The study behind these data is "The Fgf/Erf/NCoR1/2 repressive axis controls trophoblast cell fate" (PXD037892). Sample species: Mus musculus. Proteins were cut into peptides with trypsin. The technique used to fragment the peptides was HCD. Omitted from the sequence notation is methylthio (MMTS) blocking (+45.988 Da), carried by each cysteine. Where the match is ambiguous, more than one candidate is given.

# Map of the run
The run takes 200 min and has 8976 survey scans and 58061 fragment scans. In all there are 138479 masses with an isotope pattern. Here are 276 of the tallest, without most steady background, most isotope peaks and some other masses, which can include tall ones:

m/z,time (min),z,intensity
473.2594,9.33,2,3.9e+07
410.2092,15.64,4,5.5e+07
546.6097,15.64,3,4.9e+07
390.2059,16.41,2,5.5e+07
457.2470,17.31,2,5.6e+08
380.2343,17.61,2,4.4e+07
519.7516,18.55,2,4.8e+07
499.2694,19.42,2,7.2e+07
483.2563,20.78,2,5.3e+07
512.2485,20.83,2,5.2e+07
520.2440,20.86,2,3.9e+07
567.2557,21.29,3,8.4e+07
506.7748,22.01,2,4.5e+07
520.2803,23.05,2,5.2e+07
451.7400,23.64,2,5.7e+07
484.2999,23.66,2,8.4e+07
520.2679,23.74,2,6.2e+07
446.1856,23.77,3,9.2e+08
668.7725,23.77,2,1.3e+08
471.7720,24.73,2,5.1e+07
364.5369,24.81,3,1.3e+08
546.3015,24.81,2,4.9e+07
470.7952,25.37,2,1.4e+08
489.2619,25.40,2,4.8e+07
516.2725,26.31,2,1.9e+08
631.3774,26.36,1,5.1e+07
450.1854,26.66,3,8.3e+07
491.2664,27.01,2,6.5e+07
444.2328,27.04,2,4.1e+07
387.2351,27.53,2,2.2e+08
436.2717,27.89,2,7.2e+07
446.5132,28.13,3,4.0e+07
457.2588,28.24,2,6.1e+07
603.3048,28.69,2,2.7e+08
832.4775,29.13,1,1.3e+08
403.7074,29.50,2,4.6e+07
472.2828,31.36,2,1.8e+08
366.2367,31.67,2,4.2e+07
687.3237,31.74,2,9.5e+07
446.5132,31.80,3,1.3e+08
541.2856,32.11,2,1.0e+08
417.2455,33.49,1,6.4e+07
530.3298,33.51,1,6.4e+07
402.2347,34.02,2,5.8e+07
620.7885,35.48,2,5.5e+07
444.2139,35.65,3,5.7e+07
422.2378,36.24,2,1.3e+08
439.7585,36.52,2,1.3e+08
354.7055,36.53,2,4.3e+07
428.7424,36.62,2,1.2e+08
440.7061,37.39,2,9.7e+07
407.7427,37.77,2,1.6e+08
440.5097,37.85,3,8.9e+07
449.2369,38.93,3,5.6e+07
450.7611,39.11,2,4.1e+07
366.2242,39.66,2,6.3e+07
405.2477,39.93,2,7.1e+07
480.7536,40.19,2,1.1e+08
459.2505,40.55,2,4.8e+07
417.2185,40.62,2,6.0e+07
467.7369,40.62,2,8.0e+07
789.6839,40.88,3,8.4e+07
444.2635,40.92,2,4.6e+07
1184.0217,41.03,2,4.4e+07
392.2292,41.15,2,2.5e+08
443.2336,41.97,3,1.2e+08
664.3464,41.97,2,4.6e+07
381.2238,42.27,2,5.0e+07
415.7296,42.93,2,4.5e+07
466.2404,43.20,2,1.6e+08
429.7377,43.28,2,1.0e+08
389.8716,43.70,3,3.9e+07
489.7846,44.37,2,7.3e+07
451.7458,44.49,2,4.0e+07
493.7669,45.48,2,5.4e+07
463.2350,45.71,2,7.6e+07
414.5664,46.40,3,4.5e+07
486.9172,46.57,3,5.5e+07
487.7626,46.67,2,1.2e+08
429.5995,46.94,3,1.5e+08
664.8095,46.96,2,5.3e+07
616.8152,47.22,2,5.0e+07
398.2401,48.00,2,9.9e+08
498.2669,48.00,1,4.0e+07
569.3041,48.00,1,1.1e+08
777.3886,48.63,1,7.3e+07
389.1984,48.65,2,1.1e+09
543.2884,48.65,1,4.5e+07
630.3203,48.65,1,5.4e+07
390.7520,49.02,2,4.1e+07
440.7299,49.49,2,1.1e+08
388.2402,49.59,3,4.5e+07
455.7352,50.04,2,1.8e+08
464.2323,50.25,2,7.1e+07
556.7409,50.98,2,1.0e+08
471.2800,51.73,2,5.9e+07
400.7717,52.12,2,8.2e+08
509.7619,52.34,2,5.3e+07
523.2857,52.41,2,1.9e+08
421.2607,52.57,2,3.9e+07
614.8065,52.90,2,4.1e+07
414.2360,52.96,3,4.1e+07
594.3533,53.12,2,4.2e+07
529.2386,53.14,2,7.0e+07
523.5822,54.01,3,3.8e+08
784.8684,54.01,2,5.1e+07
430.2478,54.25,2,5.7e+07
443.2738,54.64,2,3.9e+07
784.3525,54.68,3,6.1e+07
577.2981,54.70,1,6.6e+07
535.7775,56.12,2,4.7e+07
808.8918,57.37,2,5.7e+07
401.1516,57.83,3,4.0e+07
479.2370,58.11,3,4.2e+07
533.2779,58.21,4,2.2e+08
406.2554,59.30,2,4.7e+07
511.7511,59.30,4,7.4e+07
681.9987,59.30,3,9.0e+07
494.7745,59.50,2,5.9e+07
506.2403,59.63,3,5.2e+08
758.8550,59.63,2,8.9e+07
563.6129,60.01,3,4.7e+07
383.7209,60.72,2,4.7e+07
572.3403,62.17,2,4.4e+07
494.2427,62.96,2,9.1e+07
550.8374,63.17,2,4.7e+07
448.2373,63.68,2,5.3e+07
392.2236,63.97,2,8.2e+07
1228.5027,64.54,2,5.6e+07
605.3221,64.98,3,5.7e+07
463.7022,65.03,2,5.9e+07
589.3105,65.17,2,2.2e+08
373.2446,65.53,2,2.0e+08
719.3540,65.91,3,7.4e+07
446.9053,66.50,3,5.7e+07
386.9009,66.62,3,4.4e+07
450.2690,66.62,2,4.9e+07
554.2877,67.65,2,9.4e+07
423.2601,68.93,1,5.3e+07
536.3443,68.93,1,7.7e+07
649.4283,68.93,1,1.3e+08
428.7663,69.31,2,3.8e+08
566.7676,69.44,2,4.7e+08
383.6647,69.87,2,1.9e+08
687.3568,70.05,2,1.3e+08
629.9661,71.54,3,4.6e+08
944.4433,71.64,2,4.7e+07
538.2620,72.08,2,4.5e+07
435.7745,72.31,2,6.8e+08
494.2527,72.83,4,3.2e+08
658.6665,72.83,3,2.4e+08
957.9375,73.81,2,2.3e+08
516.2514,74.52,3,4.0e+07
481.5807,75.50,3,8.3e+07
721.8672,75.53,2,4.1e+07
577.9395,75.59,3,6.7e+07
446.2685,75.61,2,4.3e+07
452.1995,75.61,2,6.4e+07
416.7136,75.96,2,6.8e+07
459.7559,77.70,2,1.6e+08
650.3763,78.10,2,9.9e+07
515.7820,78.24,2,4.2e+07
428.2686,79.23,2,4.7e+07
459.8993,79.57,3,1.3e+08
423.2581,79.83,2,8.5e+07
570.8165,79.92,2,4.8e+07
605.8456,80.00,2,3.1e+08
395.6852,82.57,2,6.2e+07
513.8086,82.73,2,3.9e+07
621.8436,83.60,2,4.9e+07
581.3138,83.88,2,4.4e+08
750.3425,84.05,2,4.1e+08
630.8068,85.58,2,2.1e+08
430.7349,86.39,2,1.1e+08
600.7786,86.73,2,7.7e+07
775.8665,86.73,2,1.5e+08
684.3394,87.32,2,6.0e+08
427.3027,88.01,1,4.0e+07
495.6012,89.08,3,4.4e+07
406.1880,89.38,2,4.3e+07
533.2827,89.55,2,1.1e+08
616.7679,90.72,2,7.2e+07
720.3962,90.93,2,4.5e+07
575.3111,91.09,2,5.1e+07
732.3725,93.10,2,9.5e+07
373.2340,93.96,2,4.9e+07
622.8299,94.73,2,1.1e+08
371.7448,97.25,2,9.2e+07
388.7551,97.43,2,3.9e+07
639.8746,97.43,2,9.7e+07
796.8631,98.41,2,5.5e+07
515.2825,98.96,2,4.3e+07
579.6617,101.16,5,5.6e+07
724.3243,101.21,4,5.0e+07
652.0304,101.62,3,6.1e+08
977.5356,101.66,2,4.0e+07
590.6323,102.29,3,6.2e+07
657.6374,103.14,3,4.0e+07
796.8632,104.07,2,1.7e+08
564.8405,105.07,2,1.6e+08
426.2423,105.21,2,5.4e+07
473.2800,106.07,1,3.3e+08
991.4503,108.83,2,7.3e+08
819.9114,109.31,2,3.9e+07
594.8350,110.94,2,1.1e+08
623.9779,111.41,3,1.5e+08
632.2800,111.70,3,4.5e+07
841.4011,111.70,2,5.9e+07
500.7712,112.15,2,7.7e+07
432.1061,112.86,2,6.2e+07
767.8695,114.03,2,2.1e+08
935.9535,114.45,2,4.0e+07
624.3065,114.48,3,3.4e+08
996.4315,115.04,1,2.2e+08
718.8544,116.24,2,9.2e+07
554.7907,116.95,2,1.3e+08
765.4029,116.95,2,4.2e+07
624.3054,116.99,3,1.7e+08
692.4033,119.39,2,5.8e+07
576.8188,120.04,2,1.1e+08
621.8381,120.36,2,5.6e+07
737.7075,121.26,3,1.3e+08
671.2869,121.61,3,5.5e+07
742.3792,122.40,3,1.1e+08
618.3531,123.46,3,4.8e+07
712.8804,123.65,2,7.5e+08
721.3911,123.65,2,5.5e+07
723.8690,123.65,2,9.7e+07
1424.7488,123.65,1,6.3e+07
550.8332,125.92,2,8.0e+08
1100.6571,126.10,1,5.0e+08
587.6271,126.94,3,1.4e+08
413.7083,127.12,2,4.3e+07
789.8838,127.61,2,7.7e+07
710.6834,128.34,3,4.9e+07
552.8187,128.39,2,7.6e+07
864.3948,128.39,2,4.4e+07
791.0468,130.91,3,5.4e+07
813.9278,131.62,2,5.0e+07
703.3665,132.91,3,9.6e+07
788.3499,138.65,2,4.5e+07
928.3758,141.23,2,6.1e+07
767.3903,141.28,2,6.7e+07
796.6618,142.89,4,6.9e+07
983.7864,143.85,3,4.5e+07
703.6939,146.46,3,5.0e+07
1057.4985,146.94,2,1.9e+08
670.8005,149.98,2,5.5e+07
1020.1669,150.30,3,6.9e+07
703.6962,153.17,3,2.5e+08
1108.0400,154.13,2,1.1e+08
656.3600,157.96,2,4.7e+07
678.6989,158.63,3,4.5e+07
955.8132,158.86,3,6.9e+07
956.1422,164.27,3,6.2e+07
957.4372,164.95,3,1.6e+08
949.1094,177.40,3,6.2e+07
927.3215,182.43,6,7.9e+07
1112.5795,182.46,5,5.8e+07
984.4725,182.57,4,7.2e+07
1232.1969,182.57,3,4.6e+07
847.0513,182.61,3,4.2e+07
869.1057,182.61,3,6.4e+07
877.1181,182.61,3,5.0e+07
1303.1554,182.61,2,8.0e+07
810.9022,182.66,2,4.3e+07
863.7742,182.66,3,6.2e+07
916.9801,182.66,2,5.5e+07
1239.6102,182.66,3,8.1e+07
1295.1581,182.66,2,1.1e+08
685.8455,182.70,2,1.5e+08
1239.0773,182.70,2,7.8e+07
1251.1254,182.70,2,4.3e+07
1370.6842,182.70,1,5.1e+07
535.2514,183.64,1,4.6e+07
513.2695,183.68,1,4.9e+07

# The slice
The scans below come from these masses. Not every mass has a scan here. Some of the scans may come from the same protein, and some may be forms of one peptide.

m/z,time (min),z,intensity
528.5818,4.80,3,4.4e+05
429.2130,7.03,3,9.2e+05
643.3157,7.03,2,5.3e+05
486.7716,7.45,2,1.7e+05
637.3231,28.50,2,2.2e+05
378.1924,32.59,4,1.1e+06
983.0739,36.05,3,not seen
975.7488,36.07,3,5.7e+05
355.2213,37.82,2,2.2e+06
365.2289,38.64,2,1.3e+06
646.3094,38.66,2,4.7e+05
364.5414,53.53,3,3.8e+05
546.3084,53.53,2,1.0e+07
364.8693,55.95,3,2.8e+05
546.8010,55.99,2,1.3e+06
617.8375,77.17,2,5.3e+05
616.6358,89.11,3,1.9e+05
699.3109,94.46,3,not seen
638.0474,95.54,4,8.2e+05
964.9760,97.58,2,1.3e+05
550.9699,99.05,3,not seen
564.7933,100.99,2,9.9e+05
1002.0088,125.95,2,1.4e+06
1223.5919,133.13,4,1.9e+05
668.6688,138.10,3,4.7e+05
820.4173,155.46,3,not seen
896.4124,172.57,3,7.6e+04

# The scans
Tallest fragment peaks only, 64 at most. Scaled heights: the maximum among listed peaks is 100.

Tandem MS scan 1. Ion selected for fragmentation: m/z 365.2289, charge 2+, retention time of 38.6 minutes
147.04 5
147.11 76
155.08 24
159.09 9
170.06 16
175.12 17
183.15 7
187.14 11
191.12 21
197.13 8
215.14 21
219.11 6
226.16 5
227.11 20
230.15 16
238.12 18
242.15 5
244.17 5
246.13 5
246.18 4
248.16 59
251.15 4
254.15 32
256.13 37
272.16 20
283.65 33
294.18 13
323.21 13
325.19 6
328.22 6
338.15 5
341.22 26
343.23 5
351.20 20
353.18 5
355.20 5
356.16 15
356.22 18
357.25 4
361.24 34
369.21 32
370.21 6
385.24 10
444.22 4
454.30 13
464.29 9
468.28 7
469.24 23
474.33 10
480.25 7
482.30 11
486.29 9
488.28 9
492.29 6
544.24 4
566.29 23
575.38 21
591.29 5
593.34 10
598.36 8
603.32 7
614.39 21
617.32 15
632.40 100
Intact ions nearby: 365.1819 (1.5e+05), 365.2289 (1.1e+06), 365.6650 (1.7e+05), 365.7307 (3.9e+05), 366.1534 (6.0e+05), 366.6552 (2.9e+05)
Peak annotations: 147.11 [y1 +K], 248.16 [y2 +T], 361.24 [y3 +L], 474.33 [y4 +I], 575.38 [y5 +T], 632.40 [y6 +G], 155.08 [b2 +PG], 256.13 [b3 +T], 369.21 [b4 +I], 482.30 [b5 +L], 230.15 [y2-H2O], 343.23 [y3-H2O], 614.39 [y6-H2O], 238.12 [b3-H2O], 351.20 [b4-H2O], 464.29 [b5-H2O], 341.22 [a4], 454.30 [a5], 356.22 [precursor-H2O^2+], 187.14 [internal TI-CO], 197.13 [internal TI-H2O], 215.14 [internal TI], 254.15 [internal GTI-H2O], 272.16 [internal GTI], 328.22 [internal TIL], 385.24 [internal GTIL]
Match: PGTILTK
Probability correct: 90%

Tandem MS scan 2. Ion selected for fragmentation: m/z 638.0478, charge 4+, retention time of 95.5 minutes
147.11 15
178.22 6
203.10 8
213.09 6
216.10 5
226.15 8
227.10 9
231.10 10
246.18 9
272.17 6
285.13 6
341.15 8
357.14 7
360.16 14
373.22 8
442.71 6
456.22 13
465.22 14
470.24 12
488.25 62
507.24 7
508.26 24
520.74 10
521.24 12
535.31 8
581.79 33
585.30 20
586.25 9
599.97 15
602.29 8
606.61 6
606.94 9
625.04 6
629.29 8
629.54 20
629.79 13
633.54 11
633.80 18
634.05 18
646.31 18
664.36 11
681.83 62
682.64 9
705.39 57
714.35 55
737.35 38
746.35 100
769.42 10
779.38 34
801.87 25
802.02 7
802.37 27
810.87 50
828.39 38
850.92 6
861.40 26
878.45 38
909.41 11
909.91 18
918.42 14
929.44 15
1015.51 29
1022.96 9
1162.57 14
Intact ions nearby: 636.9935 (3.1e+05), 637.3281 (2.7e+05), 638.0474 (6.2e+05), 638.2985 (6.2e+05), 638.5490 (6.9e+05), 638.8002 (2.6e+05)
Peak annotations: 147.11 [y1 +K], 246.18 [y2 +V], 535.31 [y5 +STT], 664.36 [y6 +E], 779.38 [y7 +D], 878.45 [y8 +V], 1015.51 [y9 +H], 508.26 [y9^2+], 1162.57 [y10 +F], 581.79 [y10^2+], 646.31 [y11^2+ +E], 681.83 [y12^2+ +A], 746.35 [y13^2+ +E], 810.87 [y14^2+ +E], 861.40 [y15^2+ +T], 918.42 [y16^2+ +N], 226.15 [b2 +KP], 373.22 [b3 +F], 488.25 [b4 +D], 585.30 [b5 +P], 714.35 [b6 +E], 828.39 [b7 +N], 929.44 [b8 +T], 465.22 [b8^2+], 629.79 [b11^2+ +EEA], 629.29 [b16^3+], 737.35 [y13-H2O^2+], 801.87 [y14-H2O^2+], 802.37 [y14-NH3^2+], 909.41 [y16-H2O^2+], 909.91 [y16-NH3^2+], 1022.96 [y18-NH3^2+], 470.24 [b4-H2O], 456.22 [b8-H2O^2+], 520.74 [b9-H2O^2+], 633.54 [precursor-H2O^4+], 633.80 [precursor-NH3^4+], 203.10 [internal TT], 213.09 [internal DP], 216.10 [internal NT], 227.10 [internal PE], 231.10 [internal TE], 285.13 [internal FH], 341.15 [internal PEN], 360.16 [internal PFD], 586.25 [internal PFDPE], 521.24 [b9-H2O^2+ M+1], 634.05 [precursor-NH3^4+ M+1]
Match: KPFDPENTEEAEFHVDESTTVK
Probability correct: 99%

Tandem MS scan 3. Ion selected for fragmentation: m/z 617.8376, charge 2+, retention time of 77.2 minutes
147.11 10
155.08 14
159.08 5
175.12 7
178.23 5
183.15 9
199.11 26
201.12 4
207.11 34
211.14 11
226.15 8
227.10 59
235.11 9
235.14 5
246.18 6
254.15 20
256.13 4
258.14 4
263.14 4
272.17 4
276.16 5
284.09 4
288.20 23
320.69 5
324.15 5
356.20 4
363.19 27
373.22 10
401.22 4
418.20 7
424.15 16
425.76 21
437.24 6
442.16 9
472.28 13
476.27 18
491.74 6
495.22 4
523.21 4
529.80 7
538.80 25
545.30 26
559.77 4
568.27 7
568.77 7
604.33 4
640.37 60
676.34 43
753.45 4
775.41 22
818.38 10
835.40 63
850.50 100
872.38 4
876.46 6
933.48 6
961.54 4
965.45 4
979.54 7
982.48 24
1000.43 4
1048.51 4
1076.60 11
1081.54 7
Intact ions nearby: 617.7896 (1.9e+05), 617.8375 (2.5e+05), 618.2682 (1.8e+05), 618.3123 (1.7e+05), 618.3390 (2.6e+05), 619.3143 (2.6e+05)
Peak annotations: 147.11 [y1 +K], 246.18 [y2 +V], 472.28 [y4 +PE], 640.37 [y6 +PA], 320.69 [y6^2+], 753.45 [y7 +L], 850.50 [y8 +P], 425.76 [y8^2+], 979.54 [y9 +E], 1076.60 [y10 +P], 538.80 [y10^2+], 159.08 [b2 +SA], 256.13 [b3 +P], 961.54 [y9-H2O], 529.80 [y10-H2O^2+], 324.15 [internal PEP], 437.24 [internal PEPL]
Match: SAPEPLPAPEVK
Probability correct: 99%

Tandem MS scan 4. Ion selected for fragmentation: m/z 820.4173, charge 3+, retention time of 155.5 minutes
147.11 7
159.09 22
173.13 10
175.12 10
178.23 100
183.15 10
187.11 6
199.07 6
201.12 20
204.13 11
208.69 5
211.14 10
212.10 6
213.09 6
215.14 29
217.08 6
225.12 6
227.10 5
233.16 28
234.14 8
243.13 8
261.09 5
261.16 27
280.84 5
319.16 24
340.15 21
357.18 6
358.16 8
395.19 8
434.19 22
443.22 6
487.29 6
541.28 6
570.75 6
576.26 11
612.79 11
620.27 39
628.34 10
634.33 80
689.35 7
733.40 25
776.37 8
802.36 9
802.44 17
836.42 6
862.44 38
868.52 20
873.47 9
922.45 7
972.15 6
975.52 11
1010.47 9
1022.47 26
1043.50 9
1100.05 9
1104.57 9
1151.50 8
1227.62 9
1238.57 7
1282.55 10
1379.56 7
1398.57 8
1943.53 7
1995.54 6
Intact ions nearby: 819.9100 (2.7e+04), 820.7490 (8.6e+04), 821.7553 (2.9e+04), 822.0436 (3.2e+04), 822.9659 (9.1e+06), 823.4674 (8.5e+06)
Peak annotations: 175.12 [y1 +R], 634.33 [y5], 733.40 [y6 +V], 862.44 [y7 +E], 975.52 [y8 +L], 1104.57 [y9 +E], 1043.50 [y17^2+], 1100.05 [y18^2+ +L], 261.16 [b2 +FI], 1227.62 [b10], 233.16 [a2]
Match: FILTQLHQDMQELEVPQAYR
Probability correct: 90%

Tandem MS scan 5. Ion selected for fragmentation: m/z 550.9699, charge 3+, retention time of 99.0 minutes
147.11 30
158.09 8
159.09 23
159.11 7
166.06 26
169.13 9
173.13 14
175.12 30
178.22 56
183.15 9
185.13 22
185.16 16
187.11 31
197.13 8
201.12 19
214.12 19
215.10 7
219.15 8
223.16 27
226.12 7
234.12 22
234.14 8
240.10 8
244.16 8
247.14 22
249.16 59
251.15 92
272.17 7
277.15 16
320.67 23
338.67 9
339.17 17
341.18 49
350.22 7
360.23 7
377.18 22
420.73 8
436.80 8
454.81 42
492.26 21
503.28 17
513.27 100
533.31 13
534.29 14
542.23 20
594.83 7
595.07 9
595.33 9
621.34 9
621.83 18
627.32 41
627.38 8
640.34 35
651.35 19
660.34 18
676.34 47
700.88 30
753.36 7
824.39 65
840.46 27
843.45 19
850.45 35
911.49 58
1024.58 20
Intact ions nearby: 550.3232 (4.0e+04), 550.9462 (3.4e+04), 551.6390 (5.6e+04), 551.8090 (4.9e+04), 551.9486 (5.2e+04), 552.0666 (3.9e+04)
Peak annotations: 147.11 [y1 +K], 503.28 [y4 +LQD], 640.34 [y5 +H], 320.67 [y5^2+], 840.46 [y7 +SL], 420.73 [y7^2+], 911.49 [y8 +A], 1024.58 [y9 +L], 651.35 [y11^2+ +NY], 700.88 [y12^2+ +V], 513.27 [y13^3+ +H], 251.15 [b2 +IH], 350.22 [b3 +V], 627.32 [b5 +NY], 223.16 [a2], 377.18 [internal VNY]
Match: IHVNYLASLHLQDK
Probability correct: 99%

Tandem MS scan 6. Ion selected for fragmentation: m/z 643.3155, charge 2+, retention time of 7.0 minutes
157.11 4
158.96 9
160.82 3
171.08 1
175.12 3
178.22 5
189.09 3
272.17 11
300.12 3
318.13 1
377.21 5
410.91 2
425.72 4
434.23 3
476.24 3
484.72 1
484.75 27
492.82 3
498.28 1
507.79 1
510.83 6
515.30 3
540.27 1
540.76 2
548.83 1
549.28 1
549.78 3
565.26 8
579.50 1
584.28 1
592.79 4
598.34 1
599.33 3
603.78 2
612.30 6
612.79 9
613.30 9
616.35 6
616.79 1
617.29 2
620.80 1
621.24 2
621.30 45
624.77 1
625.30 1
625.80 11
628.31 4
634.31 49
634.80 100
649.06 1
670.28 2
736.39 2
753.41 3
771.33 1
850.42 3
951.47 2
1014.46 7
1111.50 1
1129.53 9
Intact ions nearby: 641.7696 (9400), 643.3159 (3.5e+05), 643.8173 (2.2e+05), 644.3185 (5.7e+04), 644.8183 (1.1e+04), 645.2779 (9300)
Peak annotations: 175.12 [y1 +R], 272.17 [y2 +P], 515.30 [y4 +SR], 616.35 [y5 +T], 753.41 [y6 +H], 377.21 [y6^2+], 434.23 [y7^2+ +N], 484.75 [y8^2+ +T], 549.28 [y9^2+ +E], 592.79 [y10^2+ +S], 189.09 [b2 +TS], 318.13 [b3 +E], 670.28 [b6 +TNH], 771.33 [b7 +T], 1014.46 [b9 +SR], 1111.50 [b10 +P], 157.11 [y1-H2O], 498.28 [y4-NH3], 598.34 [y5-H2O], 599.33 [y5-NH3], 736.39 [y6-NH3], 850.42 [y7-NH3], 425.72 [y7-NH3^2+], 951.47 [y8-NH3], 476.24 [y8-NH3^2+], 540.27 [y9-H2O^2+], 540.76 [y9-NH3^2+], 584.28 [y10-NH3^2+], 171.08 [b2-H2O], 300.12 [b3-H2O], 634.31 [precursor-H2O^2+], 634.80 [precursor-NH3^2+]
Match: TSETNHTSRPR
Probability correct: 99%

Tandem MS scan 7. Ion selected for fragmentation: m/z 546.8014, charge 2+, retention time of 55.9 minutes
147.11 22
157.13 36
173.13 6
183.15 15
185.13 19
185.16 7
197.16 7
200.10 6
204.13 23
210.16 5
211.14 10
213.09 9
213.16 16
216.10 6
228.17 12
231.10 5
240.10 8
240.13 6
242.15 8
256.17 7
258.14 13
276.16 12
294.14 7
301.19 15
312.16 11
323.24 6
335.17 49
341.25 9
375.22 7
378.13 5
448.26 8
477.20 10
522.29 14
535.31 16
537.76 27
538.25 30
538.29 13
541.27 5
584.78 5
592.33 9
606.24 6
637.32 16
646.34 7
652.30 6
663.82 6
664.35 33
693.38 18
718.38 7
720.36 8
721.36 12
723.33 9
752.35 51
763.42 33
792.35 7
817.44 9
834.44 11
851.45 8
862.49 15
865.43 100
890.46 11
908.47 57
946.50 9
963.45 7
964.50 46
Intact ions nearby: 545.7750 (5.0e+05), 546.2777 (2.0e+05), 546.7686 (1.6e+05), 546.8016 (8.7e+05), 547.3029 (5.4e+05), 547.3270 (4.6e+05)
Peak annotations: 147.11 [y1 +K], 276.16 [y2 +E], 375.22 [y3 +V], 522.29 [y4 +F], 637.32 [y5 +D], 752.35 [y6 +N(deam)], 865.43 [y7 +I], 964.50 [y8 +V], 228.17 [b2 +KV], 341.25 [b3 +I], 718.38 [b6 +N(deam)DF], 817.44 [b7 +V], 946.50 [b8 +E], 258.14 [y2-H2O], 210.16 [b2-H2O], 211.14 [b2-NH3], 323.24 [b3-H2O], 538.29 [precursor-NH3^2+], 378.13 [internal N(deam)DF], 477.20 [internal N(deam)DFV]
Match: KVIN(deam)DFVEK
Probability correct: 99%

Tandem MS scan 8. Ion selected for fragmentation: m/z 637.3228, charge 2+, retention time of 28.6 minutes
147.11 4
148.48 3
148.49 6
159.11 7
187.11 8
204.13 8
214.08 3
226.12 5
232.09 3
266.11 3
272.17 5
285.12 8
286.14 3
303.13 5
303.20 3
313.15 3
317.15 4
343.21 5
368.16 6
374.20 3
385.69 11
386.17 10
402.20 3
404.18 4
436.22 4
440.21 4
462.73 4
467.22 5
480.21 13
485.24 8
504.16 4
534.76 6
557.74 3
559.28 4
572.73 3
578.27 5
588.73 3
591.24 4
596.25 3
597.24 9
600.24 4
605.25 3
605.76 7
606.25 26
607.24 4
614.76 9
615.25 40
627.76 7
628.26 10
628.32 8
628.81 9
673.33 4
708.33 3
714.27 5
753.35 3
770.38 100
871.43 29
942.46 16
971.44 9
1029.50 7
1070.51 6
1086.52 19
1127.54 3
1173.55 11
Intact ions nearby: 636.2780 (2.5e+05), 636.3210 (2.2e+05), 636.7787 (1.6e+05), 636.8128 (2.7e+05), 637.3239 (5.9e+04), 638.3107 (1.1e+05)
Peak annotations: 147.11 [y1 +K], 204.13 [y2 +G], 303.20 [y3 +V], 971.44 [b8], 1070.51 [b9 +V], 1127.54 [b10 +G], 187.11 [y2-NH3], 628.32 [precursor-H2O^2+], 628.81 [precursor-NH3^2+]
Match: QLREEGEEVGK
Probability correct: 90%
Likely co-fragmented peptide: VSGSATPNSEAPR (2+), giving 272.17 [y2], 343.21 [y3], 402.20 [b5], 559.28 [y5], 673.33 [y6], 770.38 [y7], 871.43 [y8], 942.46 [y9], 1029.50 [y10], 1086.52 [y11], 1173.55 [y12]

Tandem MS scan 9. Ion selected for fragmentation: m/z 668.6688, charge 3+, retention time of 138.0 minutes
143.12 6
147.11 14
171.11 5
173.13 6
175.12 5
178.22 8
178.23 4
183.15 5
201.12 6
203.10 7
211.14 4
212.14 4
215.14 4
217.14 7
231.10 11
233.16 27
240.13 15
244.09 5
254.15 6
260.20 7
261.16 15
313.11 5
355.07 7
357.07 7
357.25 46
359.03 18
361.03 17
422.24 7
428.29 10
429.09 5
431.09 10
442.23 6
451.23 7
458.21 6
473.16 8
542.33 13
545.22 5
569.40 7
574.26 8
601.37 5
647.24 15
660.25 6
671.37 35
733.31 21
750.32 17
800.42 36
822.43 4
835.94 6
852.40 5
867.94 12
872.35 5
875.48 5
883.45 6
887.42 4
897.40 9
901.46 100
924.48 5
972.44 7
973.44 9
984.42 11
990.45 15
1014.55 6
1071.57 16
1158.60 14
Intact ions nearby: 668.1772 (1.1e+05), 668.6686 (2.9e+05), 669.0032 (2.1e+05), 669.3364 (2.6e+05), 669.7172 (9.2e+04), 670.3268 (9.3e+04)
Peak annotations: 147.11 [y1 +K], 260.20 [y2 +L], 357.25 [y3 +P], 428.29 [y4 +A], 542.33 [y5 +N], 671.37 [y6 +E], 800.42 [y7 +E], 901.46 [y8 +T], 451.23 [y8^2+], 1014.55 [y9 +I], 1071.57 [y10 +G], 1158.60 [y11 +S], 261.16 [b2 +IF], 733.31 [b7], 990.45 [b10 +LSG], 883.45 [y8-H2O], 442.23 [y8-H2O^2+], 972.44 [b10-H2O], 973.44 [b10-NH3], 233.16 [a2], 143.12 [internal GI-CO], 171.11 [internal GI], 173.13 [internal LS-CO], 183.15 [internal PL-CO], 201.12 [internal LS], 203.10 [internal TE-CO], 211.14 [internal PL], 215.14 [internal IT], 231.10 [internal TE], 244.09 [internal EN]
Match: IFNN(deam)GADLSGITEENAPLK
Probability correct: 80%
Alternative assignments: IFN(deam)NGADLSGITEENAPLK (confidence 15%)
The site of the modification is ambiguous.

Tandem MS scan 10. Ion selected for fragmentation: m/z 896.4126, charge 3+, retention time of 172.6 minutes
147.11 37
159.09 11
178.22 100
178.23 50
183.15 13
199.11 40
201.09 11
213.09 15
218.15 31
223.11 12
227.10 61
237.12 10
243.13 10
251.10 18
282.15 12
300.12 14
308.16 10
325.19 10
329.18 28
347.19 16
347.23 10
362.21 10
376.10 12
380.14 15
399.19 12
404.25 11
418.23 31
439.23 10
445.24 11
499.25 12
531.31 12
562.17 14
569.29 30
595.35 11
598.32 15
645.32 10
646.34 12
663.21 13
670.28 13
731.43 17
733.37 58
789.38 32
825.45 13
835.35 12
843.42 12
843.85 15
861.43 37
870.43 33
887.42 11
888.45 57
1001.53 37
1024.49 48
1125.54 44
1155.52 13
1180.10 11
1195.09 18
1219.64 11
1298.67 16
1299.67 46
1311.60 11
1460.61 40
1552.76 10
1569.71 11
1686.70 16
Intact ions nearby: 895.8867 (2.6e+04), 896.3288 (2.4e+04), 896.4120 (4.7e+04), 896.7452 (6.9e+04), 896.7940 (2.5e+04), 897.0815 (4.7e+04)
Peak annotations: 147.11 [y1 +K], 218.15 [y2 +A], 347.19 [y3 +E], 418.23 [y4 +A], 531.31 [y5 +L], 646.34 [y6 +D], 733.37 [y7 +S], 861.43 [y8 +Q], 1024.49 [y9 +Y], 1125.54 [y10 +T], 1311.60 [y12 +GE], 1460.61 [y13 +C], 1686.70 [y15 +PE], 843.85 [y15^2+], 300.12 [b3 +SPD], 399.19 [b4 +V], 569.29 [b6 +GL], 789.38 [b8 +YG], 888.45 [b9 +V], 1001.53 [b10 +I], 329.18 [y3-H2O], 843.42 [y8-H2O], 835.35 [y15-NH3^2+], 870.43 [b9-H2O], 199.11 [internal PE-CO], 201.09 [internal AE], 213.09 [internal PD], 227.10 [internal PE], 376.10 [internal PEC], 562.17 [internal PECGE], 645.32 [internal PDVGLY], 663.21 [internal PECGET]
Match: SPDVGLYGVIPECGETYQSDLAEAK
Probability correct: 99%

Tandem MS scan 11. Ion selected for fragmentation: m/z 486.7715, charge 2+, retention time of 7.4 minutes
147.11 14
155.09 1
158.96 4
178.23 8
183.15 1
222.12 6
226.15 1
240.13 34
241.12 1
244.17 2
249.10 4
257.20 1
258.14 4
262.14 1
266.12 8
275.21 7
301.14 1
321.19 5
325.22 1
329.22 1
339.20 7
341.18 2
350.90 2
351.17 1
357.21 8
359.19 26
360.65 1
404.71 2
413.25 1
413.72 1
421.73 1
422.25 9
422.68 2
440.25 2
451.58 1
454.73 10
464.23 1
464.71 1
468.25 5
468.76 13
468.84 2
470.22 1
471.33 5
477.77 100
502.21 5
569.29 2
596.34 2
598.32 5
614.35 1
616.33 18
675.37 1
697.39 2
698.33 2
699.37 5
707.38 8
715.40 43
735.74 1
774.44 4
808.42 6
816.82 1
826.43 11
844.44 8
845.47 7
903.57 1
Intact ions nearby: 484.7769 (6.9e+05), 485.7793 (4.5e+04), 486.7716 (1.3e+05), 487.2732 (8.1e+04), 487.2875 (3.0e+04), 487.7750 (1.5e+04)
Peak annotations: 147.11 [y1 +K], 262.14 [y2 +D], 359.19 [y3 +P], 616.33 [y5 +EK], 715.40 [y6 +V], 422.25 [y7^2+ +K], 258.14 [b2 +EK], 357.21 [b3 +V], 614.35 [b5 +EK], 826.43 [b7 +PD], 413.72 [b7^2+], 341.18 [y3-H2O], 598.32 [y5-H2O], 697.39 [y6-H2O], 413.25 [y7-H2O^2+], 240.13 [b2-H2O], 241.12 [b2-NH3], 339.20 [b3-H2O], 468.25 [b4-H2O], 596.34 [b5-H2O], 808.42 [b7-H2O], 404.71 [b7-H2O^2+], 329.22 [a3], 477.77 [precursor-H2O^2+], 226.15 [internal KP], 470.22 [internal EKPD]
Match: EKVEKPDK
Probability correct: 99%
Likely co-fragmented peptide: KAVVDADKK (2+), giving 275.21 [y2], 675.37 [y6], 699.37 [b7], 774.44 [y7], 845.47 [y8]

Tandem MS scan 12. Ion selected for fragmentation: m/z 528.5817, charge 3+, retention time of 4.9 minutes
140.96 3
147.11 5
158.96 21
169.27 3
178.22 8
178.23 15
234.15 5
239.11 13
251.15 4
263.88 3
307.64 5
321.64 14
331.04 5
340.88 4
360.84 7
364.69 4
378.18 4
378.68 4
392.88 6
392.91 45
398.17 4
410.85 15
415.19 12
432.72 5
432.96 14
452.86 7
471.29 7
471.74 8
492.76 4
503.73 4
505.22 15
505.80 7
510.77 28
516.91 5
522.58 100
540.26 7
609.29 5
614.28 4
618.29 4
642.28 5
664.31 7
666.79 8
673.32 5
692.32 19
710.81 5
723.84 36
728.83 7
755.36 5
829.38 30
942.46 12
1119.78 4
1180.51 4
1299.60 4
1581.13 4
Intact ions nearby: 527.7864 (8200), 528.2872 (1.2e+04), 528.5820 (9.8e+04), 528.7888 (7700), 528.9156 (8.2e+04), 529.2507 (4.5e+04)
Peak annotations: 147.11 [y1 +K], 234.15 [y2 +S], 692.32 [y6], 829.38 [y7 +H], 415.19 [y7^2+], 942.46 [y8 +L], 471.74 [y8^2+], 540.26 [y9^2+ +H], 673.32 [y11^2+ +EH], 723.84 [y12^2+ +T], 239.11 [b2 +HT], 505.22 [b4 +EH], 642.28 [b5 +H], 321.64 [b5^2+], 755.36 [b6 +L], 378.18 [b6^2+], 503.73 [b8^2+ +HN], 664.31 [y11-H2O^2+], 666.79 [b11-H2O^2+], 614.28 [a5], 522.58 [precursor-H2O^3+], 251.15 [internal HL]
Match: HTEHHLHNEQSSK
Probability correct: 99%

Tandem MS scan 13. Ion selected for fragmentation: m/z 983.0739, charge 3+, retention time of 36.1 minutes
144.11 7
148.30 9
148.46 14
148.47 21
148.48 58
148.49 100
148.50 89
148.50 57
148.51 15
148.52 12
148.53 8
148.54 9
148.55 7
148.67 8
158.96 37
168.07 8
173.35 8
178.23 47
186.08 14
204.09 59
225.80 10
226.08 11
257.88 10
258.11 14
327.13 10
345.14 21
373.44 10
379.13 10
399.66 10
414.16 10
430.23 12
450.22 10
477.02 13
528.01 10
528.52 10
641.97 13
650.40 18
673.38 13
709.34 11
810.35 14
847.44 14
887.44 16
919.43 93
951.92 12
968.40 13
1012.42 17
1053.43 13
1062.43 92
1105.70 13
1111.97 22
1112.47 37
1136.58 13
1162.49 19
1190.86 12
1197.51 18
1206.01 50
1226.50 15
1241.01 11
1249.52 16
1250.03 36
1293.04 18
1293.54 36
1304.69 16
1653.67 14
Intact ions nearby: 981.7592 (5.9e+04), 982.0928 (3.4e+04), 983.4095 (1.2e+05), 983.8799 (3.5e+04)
Peak annotations: 450.22 [y4], 810.35 [y8], 1112.47 [y11 +QSS], 1226.50 [y12 +N], 968.40 [y19^2+], 1062.43 [y21^2+ +TS], 1111.97 [y22^2+ +V], 1162.49 [y23^2+ +T], 1206.01 [y24^2+ +S], 1249.52 [y25^2+ +S], 1293.04 [y26^2+ +S], 1053.43 [y21-H2O^2+], 1197.51 [y24-NH3^2+], 1241.01 [y25-NH3^2+], 345.14 [b4-H2O], 1250.03 [y25^2+ M+1], 1293.54 [y26^2+ M+1]
Match: SSSTSSSTVTSSAGSEQQNQSSSGSESTDK + a sodium ion in place of a proton (+21.982 Da) (site open)
Probability correct: 40%

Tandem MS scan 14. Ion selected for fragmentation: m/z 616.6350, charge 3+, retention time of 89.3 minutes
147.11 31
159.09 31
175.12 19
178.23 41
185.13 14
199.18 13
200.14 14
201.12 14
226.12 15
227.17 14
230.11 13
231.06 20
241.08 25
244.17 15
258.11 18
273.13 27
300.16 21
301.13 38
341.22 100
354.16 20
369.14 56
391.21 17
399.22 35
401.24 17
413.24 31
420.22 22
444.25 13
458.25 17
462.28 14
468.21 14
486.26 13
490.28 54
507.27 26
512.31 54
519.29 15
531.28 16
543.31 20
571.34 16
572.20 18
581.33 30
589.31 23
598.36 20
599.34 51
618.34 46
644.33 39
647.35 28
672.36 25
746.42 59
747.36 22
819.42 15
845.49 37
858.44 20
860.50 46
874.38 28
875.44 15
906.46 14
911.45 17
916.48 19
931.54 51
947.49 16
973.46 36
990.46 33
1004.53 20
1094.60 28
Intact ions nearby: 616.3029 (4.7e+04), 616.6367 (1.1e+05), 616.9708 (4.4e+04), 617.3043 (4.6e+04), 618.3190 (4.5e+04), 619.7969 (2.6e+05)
Peak annotations: 147.11 [y1 +K], 244.17 [y2 +P], 341.22 [y3 +P], 543.31 [y5 +TT], 672.36 [y6 +E], 858.44 [y7 +W], 973.46 [y8 +D], 391.21 [b3 +RFS], 490.28 [b4 +V], 618.34 [b5 +Q], 875.44 [b7 +EQ], 990.46 [b8 +D], 462.28 [a4], 300.16 [internal TTP], 159.09 [immonium W]
Match: RFSVQEQDWETTPPK
Probability correct: 99%

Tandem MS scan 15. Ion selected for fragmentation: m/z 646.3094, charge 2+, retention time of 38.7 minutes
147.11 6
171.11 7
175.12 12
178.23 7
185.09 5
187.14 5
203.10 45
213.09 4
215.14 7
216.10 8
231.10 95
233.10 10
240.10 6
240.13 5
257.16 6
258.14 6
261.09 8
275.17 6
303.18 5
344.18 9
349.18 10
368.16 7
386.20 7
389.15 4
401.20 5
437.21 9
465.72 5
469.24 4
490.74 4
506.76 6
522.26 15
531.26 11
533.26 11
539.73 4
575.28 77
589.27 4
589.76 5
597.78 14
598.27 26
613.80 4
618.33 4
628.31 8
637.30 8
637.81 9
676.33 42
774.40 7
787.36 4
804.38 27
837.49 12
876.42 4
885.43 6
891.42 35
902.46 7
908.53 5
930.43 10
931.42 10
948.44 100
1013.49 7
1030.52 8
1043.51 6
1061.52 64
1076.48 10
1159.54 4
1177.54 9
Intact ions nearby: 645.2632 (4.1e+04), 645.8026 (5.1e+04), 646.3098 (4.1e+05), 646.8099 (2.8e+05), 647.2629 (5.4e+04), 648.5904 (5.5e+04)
Peak annotations: 175.12 [y1 +R], 349.18 [y3 +SS], 575.28 [y5 +PE], 676.33 [y6 +T], 804.38 [y7 +Q], 891.42 [y8 +S], 948.44 [y9 +G], 1061.52 [y10 +L], 531.26 [y10^2+], 231.10 [b2 +TE], 344.18 [b3 +L], 401.20 [b4 +G], 787.36 [y7-NH3], 437.21 [y8-H2O^2+], 930.43 [y9-H2O], 931.42 [y9-NH3], 465.72 [y9-H2O^2+], 1043.51 [y10-H2O], 522.26 [y10-H2O^2+], 213.09 [b2-H2O], 203.10 [a2], 637.30 [precursor-H2O^2+], 171.11 [internal LG], 216.10 [internal SQ], 240.13 [internal LGS-H2O], 258.14 [internal LGS], 386.20 [internal LGSQ], 637.81 [precursor-H2O^2+ M+1]
Match: TELGSQTPESSR
Probability correct: 99%

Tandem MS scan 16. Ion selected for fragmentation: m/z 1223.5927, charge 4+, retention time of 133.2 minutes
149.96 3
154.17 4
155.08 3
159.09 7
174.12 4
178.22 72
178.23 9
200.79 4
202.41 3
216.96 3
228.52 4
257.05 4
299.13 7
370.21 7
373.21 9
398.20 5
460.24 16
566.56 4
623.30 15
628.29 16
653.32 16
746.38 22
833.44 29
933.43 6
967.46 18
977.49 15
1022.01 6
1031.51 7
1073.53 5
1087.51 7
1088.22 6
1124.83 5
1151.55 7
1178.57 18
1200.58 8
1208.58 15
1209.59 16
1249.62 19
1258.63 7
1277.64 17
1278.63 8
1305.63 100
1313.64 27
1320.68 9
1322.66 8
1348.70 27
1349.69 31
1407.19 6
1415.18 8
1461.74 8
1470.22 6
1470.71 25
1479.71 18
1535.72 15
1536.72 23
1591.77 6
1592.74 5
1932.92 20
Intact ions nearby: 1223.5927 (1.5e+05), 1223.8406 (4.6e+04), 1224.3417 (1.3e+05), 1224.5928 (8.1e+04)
Peak annotations: none
Match: no confident match

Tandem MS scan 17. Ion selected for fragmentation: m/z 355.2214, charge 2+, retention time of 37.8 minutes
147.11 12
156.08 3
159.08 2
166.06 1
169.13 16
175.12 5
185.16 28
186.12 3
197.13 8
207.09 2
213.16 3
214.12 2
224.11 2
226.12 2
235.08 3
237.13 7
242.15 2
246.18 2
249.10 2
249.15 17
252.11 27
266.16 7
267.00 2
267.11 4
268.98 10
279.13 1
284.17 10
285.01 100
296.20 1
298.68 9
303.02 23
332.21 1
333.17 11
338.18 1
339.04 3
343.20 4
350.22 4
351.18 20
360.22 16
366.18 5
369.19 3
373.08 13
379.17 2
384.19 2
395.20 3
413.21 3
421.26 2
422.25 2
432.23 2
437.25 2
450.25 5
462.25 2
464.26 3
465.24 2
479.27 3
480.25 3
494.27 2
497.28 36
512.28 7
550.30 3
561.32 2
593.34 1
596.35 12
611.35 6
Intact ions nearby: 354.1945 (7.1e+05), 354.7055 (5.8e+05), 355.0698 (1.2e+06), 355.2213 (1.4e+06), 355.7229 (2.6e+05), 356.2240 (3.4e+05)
Peak annotations: none
Match: unknown

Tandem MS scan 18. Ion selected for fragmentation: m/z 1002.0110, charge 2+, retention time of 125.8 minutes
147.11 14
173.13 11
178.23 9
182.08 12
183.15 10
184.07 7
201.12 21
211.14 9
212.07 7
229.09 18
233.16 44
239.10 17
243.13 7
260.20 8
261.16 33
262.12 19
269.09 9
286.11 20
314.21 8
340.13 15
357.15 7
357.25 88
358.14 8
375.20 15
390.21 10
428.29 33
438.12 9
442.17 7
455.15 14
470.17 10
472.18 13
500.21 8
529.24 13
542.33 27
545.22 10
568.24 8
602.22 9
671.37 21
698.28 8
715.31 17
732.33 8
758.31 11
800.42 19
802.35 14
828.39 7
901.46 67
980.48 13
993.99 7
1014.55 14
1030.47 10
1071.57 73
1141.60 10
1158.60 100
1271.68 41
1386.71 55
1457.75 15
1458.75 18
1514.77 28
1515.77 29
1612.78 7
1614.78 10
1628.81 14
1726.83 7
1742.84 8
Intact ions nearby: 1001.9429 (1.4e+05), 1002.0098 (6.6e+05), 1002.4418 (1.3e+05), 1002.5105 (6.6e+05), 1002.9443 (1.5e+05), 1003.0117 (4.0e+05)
Peak annotations: 147.11 [y1 +K], 260.20 [y2 +L], 357.25 [y3 +P], 428.29 [y4 +A], 542.33 [y5 +N], 671.37 [y6 +E], 800.42 [y7 +E], 901.46 [y8 +T], 1014.55 [y9 +I], 1071.57 [y10 +G], 1158.60 [y11 +S], 1271.68 [y12 +L], 1386.71 [y13 +D], 1457.75 [y14 +A], 1514.77 [y15 +G], 1628.81 [y16 +N], 1742.84 [y17 +N], 261.16 [b2 +IF], 375.20 [b3 +N], 732.33 [b7], 529.24 [b5-NH3], 715.31 [b7-NH3], 828.39 [b8-NH3], 233.16 [a2], 173.13 [internal LS-CO], 183.15 [internal PL-CO], 201.12 [internal LS], 211.14 [internal PL], 229.09 [internal NN], 262.12 [internal FN], 286.11 [internal NNG], 357.15 [internal NNGA], 358.14 [internal NGAD], 1458.75 [y14 M+1], 1515.77 [y15 M+1]
Match: IFNNGADLSGITEENAPLK
Probability correct: 99%

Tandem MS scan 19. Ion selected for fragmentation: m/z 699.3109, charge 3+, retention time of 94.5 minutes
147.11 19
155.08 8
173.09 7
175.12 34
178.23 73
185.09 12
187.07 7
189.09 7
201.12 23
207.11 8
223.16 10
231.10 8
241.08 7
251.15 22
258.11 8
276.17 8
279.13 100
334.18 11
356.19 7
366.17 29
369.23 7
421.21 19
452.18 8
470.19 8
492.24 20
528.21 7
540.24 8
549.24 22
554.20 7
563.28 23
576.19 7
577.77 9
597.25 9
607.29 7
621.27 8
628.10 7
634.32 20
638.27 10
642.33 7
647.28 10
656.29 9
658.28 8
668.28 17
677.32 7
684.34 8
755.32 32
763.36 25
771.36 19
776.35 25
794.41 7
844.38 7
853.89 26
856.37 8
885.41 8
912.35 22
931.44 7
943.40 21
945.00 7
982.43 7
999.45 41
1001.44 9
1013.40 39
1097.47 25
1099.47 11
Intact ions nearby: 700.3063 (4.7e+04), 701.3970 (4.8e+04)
Peak annotations: 175.12 [y1 +R], 276.17 [y2 +T], 597.25 [y5 +ATC], 668.28 [y6 +A], 755.32 [y7 +S], 856.37 [y8 +T], 943.40 [y9 +S], 1097.47 [y11 +PG], 549.24 [y11^2+], 251.15 [b2 +HI], 658.28 [b5 +YDE], 771.36 [b6 +L], 885.41 [b8 +GG], 999.45 [b9 +N], 982.43 [b9-NH3], 540.24 [b10-NH3^2+], 223.16 [a2]
Match: HIYDELGGNPGSTSAATCTR
Probability correct: 99%

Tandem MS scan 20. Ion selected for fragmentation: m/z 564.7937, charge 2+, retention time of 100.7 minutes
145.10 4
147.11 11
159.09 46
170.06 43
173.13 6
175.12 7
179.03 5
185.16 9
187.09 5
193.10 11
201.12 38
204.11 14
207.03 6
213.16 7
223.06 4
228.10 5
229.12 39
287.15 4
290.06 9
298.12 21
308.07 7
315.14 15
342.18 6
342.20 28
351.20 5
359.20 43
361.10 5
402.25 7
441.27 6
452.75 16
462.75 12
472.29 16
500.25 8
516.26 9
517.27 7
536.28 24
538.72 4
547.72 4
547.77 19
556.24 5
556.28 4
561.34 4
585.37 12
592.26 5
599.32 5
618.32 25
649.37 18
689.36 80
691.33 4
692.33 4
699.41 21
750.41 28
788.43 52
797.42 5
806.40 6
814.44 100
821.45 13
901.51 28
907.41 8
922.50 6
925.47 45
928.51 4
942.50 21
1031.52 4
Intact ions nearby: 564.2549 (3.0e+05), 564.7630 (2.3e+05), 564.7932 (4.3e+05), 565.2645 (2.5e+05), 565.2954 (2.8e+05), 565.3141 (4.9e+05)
Peak annotations: none
Match: unidentified
Seems to contain ions of: DILVATDVAGR (2+), giving 175.12 [y1], 229.12 [b2], 342.20 [b3], 402.25 [y4], 441.27 [b4], 517.27 [y5], 618.32 [y6], 689.36 [y7], 788.43 [y8], 901.51 [y9]

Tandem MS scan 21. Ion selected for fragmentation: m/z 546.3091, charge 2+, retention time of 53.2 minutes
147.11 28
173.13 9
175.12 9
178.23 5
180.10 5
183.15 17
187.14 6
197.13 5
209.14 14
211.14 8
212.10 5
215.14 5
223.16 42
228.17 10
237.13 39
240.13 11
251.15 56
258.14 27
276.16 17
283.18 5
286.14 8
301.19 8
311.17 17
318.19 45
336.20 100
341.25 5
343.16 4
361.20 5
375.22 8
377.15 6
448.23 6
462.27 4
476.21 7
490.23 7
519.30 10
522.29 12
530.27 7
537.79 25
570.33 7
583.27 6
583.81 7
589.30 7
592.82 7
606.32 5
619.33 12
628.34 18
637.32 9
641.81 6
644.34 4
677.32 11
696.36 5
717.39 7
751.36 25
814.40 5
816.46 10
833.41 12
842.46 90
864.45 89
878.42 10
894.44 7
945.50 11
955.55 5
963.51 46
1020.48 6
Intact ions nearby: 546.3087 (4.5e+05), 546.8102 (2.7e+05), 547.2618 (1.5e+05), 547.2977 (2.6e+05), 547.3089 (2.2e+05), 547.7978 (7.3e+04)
Against scan 7, the neutral mass is about 0.98 Da lighter. The peaks in common include that scan's b2, b3, y1, y2, y3, y4 and y5. Shifted by that mass: that scan's b6 to 717.39, b7 to 816.46, b8 to 945.50, y6 to 751.36, y7 to 864.45.
Peak annotations: 147.11 [y1 +K], 276.16 [y2 +E], 375.22 [y3 +V], 522.29 [y4 +F], 637.32 [y5 +D], 751.36 [y6 +N], 864.45 [y7 +I], 963.51 [y8 +V], 228.17 [b2 +KV], 341.25 [b3 +I], 570.33 [b5 +ND], 717.39 [b6 +F], 816.46 [b7 +V], 945.50 [b8 +E], 258.14 [y2-H2O], 211.14 [b2-NH3], 537.79 [precursor-NH3^2+], 343.16 [internal IND], 377.15 [internal NDF], 476.21 [internal NDFV], 490.23 [internal INDF]
Match: KVINDFVEK
Probability correct: 99%

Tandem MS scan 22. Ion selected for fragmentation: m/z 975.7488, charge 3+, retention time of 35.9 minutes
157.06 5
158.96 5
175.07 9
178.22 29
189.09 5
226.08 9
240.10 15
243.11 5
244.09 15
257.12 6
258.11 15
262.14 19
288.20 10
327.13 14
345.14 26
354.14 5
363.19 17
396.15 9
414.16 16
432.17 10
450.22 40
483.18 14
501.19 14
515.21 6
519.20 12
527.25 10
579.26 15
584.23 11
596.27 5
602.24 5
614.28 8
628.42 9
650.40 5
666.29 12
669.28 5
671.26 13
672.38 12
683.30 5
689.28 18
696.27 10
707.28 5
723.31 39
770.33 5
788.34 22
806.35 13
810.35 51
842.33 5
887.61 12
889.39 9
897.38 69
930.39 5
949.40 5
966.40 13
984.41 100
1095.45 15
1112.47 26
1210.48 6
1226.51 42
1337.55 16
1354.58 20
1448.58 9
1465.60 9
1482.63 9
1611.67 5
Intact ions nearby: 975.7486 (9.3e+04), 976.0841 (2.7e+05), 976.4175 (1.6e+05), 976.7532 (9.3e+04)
Peak annotations: 262.14 [y2 +DK], 363.19 [y3 +T], 450.22 [y4 +S], 579.26 [y5 +E], 666.29 [y6 +S], 723.31 [y7 +G], 810.35 [y8 +S], 897.38 [y9 +S], 984.41 [y10 +S], 1112.47 [y11 +Q], 1226.51 [y12 +N], 1354.58 [y13 +Q], 1482.63 [y14 +Q], 1611.67 [y15 +E], 175.07 [b2 +SS], 966.40 [y10-H2O], 1095.45 [y11-NH3], 1337.55 [y13-NH3], 1465.60 [y14-NH3], 157.06 [b2-H2O], 244.09 [b3-H2O], 345.14 [b4-H2O], 432.17 [b5-H2O], 519.20 [b6-H2O], 707.28 [b8-H2O], 189.09 [internal ST], 240.10 [internal EQ-H2O], 243.11 [internal QN], 257.12 [internal QQ], 258.11 [internal EQ]
Match: SSSTSSSTVTSSAGSEQQNQSSSGSESTDK
Probability correct: 99%

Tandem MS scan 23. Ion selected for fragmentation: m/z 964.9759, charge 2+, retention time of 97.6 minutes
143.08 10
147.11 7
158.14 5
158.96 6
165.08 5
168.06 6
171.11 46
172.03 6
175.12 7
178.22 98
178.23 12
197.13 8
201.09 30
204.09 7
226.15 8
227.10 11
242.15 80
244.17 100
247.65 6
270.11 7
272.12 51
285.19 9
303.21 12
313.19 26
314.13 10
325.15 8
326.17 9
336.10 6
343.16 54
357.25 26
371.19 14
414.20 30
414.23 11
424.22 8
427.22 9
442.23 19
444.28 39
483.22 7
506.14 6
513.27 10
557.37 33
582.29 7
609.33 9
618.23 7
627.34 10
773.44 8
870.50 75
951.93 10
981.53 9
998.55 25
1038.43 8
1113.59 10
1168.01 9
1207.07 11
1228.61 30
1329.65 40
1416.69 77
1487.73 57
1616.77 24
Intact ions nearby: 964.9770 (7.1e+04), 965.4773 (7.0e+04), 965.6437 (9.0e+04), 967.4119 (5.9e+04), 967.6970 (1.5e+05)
Peak annotations: 147.11 [y1 +K], 244.17 [y2 +P], 357.25 [y3 +L], 444.28 [y4 +S], 557.37 [y5 +L], 773.44 [y7 +TD], 870.50 [y8 +P], 998.55 [y9 +Q], 1113.59 [y10 +D], 1228.61 [y11 +D], 1329.65 [y12 +T], 1416.69 [y13 +S], 1487.73 [y14 +A], 1616.77 [y15 +E], 171.11 [b2 +VA], 242.15 [b3 +A], 313.19 [b4 +A], 442.23 [b5 +E], 513.27 [b6 +A], 226.15 [y2-H2O], 981.53 [y9-NH3], 424.22 [b5-H2O], 582.29 [b7-H2O], 285.19 [a4], 414.23 [a5], 143.08 [internal AA], 201.09 [internal AE], 272.12 [internal AAE], 314.13 [internal PTD], 343.16 [internal AAAE], 427.22 [internal PTDL], 627.34 [internal PTDLSL]
Match: VAAAEASTDDQPTDLSLPK
Probability correct: 99%

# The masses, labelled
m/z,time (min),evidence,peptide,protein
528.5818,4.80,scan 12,HTEHHLHNEQSSK,Arid5b
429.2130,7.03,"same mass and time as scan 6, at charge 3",TSETNHTSRPR,Rybp
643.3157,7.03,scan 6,TSETNHTSRPR,Rybp
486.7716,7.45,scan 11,EKVEKPDK,Rybp
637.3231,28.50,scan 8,QLREEGEEVGK,Ccdc12
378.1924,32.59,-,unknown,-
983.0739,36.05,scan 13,"SSSTSSSTVTSSAGSEQQNQSSSGSESTDK plus a sodium ion in place of a proton (+21.982 Da), site not determined (only a guess)","Rybp, if the peptide is right"
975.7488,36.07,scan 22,SSSTSSSTVTSSAGSEQQNQSSSGSESTDK,Rybp
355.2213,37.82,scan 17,unknown,-
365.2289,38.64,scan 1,PGTILTK,-
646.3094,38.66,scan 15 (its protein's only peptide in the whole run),TELGSQTPESSR,Kansl2 (rests on one peptide)
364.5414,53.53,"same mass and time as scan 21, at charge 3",KVINDFVEK,Serpina1c (or a close relative)
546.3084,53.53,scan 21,KVINDFVEK,Serpina1c (or a close relative)
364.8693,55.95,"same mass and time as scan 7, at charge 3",KVIN(deam)DFVEK,Serpina1c (or a close relative)
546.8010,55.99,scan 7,KVIN(deam)DFVEK,Serpina1c (or a close relative)
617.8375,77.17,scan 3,SAPEPLPAPEVK,Arid5b
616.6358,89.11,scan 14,RFSVQEQDWETTPPK,Emg1
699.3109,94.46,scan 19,HIYDELGGNPGSTSAATCTR,Arid5b
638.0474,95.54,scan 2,KPFDPENTEEAEFHVDESTTVK,Serpina1c (or a close relative)
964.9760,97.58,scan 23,VAAAEASTDDQPTDLSLPK,Arid5b
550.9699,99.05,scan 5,IHVNYLASLHLQDK,Arid5b
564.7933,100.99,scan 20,unknown,-
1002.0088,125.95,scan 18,IFNNGADLSGITEENAPLK,Serpina1c (or a close relative)
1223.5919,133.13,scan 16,unknown,-
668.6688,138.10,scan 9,IFNN(deam)GADLSGITEENAPLK (site uncertain),Serpina1c (or a close relative)
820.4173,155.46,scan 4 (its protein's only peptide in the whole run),FILTQLHQDMQELEVPQAYR,Pan2 (rests on one peptide)
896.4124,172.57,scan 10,SPDVGLYGVIPECGETYQSDLAEAK,Iqgap1

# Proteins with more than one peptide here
- Scans 2, 7, 9, 18 and 21: 3 peptides of Alpha-1-antitrypsin 1-3 (Serpina1c, Q00896). These scans cover residues 173-181, 214-235 and 329-347 of its 412 residues. Each could also come from a close relative.
- Scans 3, 5, 12, 19 and 23: 5 peptides of AT-rich interactive domain-containing protein 5B (Arid5b, Q8BM75). These scans cover residues 377-396, 483-494, 843-855, 879-892 and 894-912 of its 1188 residues.
- Scans 6, 11 and 22: 3 peptides of RING1 and YY1-binding protein (Rybp, Q8CCI5). These scans cover residues 82-89, 137-147 and 179-208 of its 228 residues. Scan 13 may belong here too.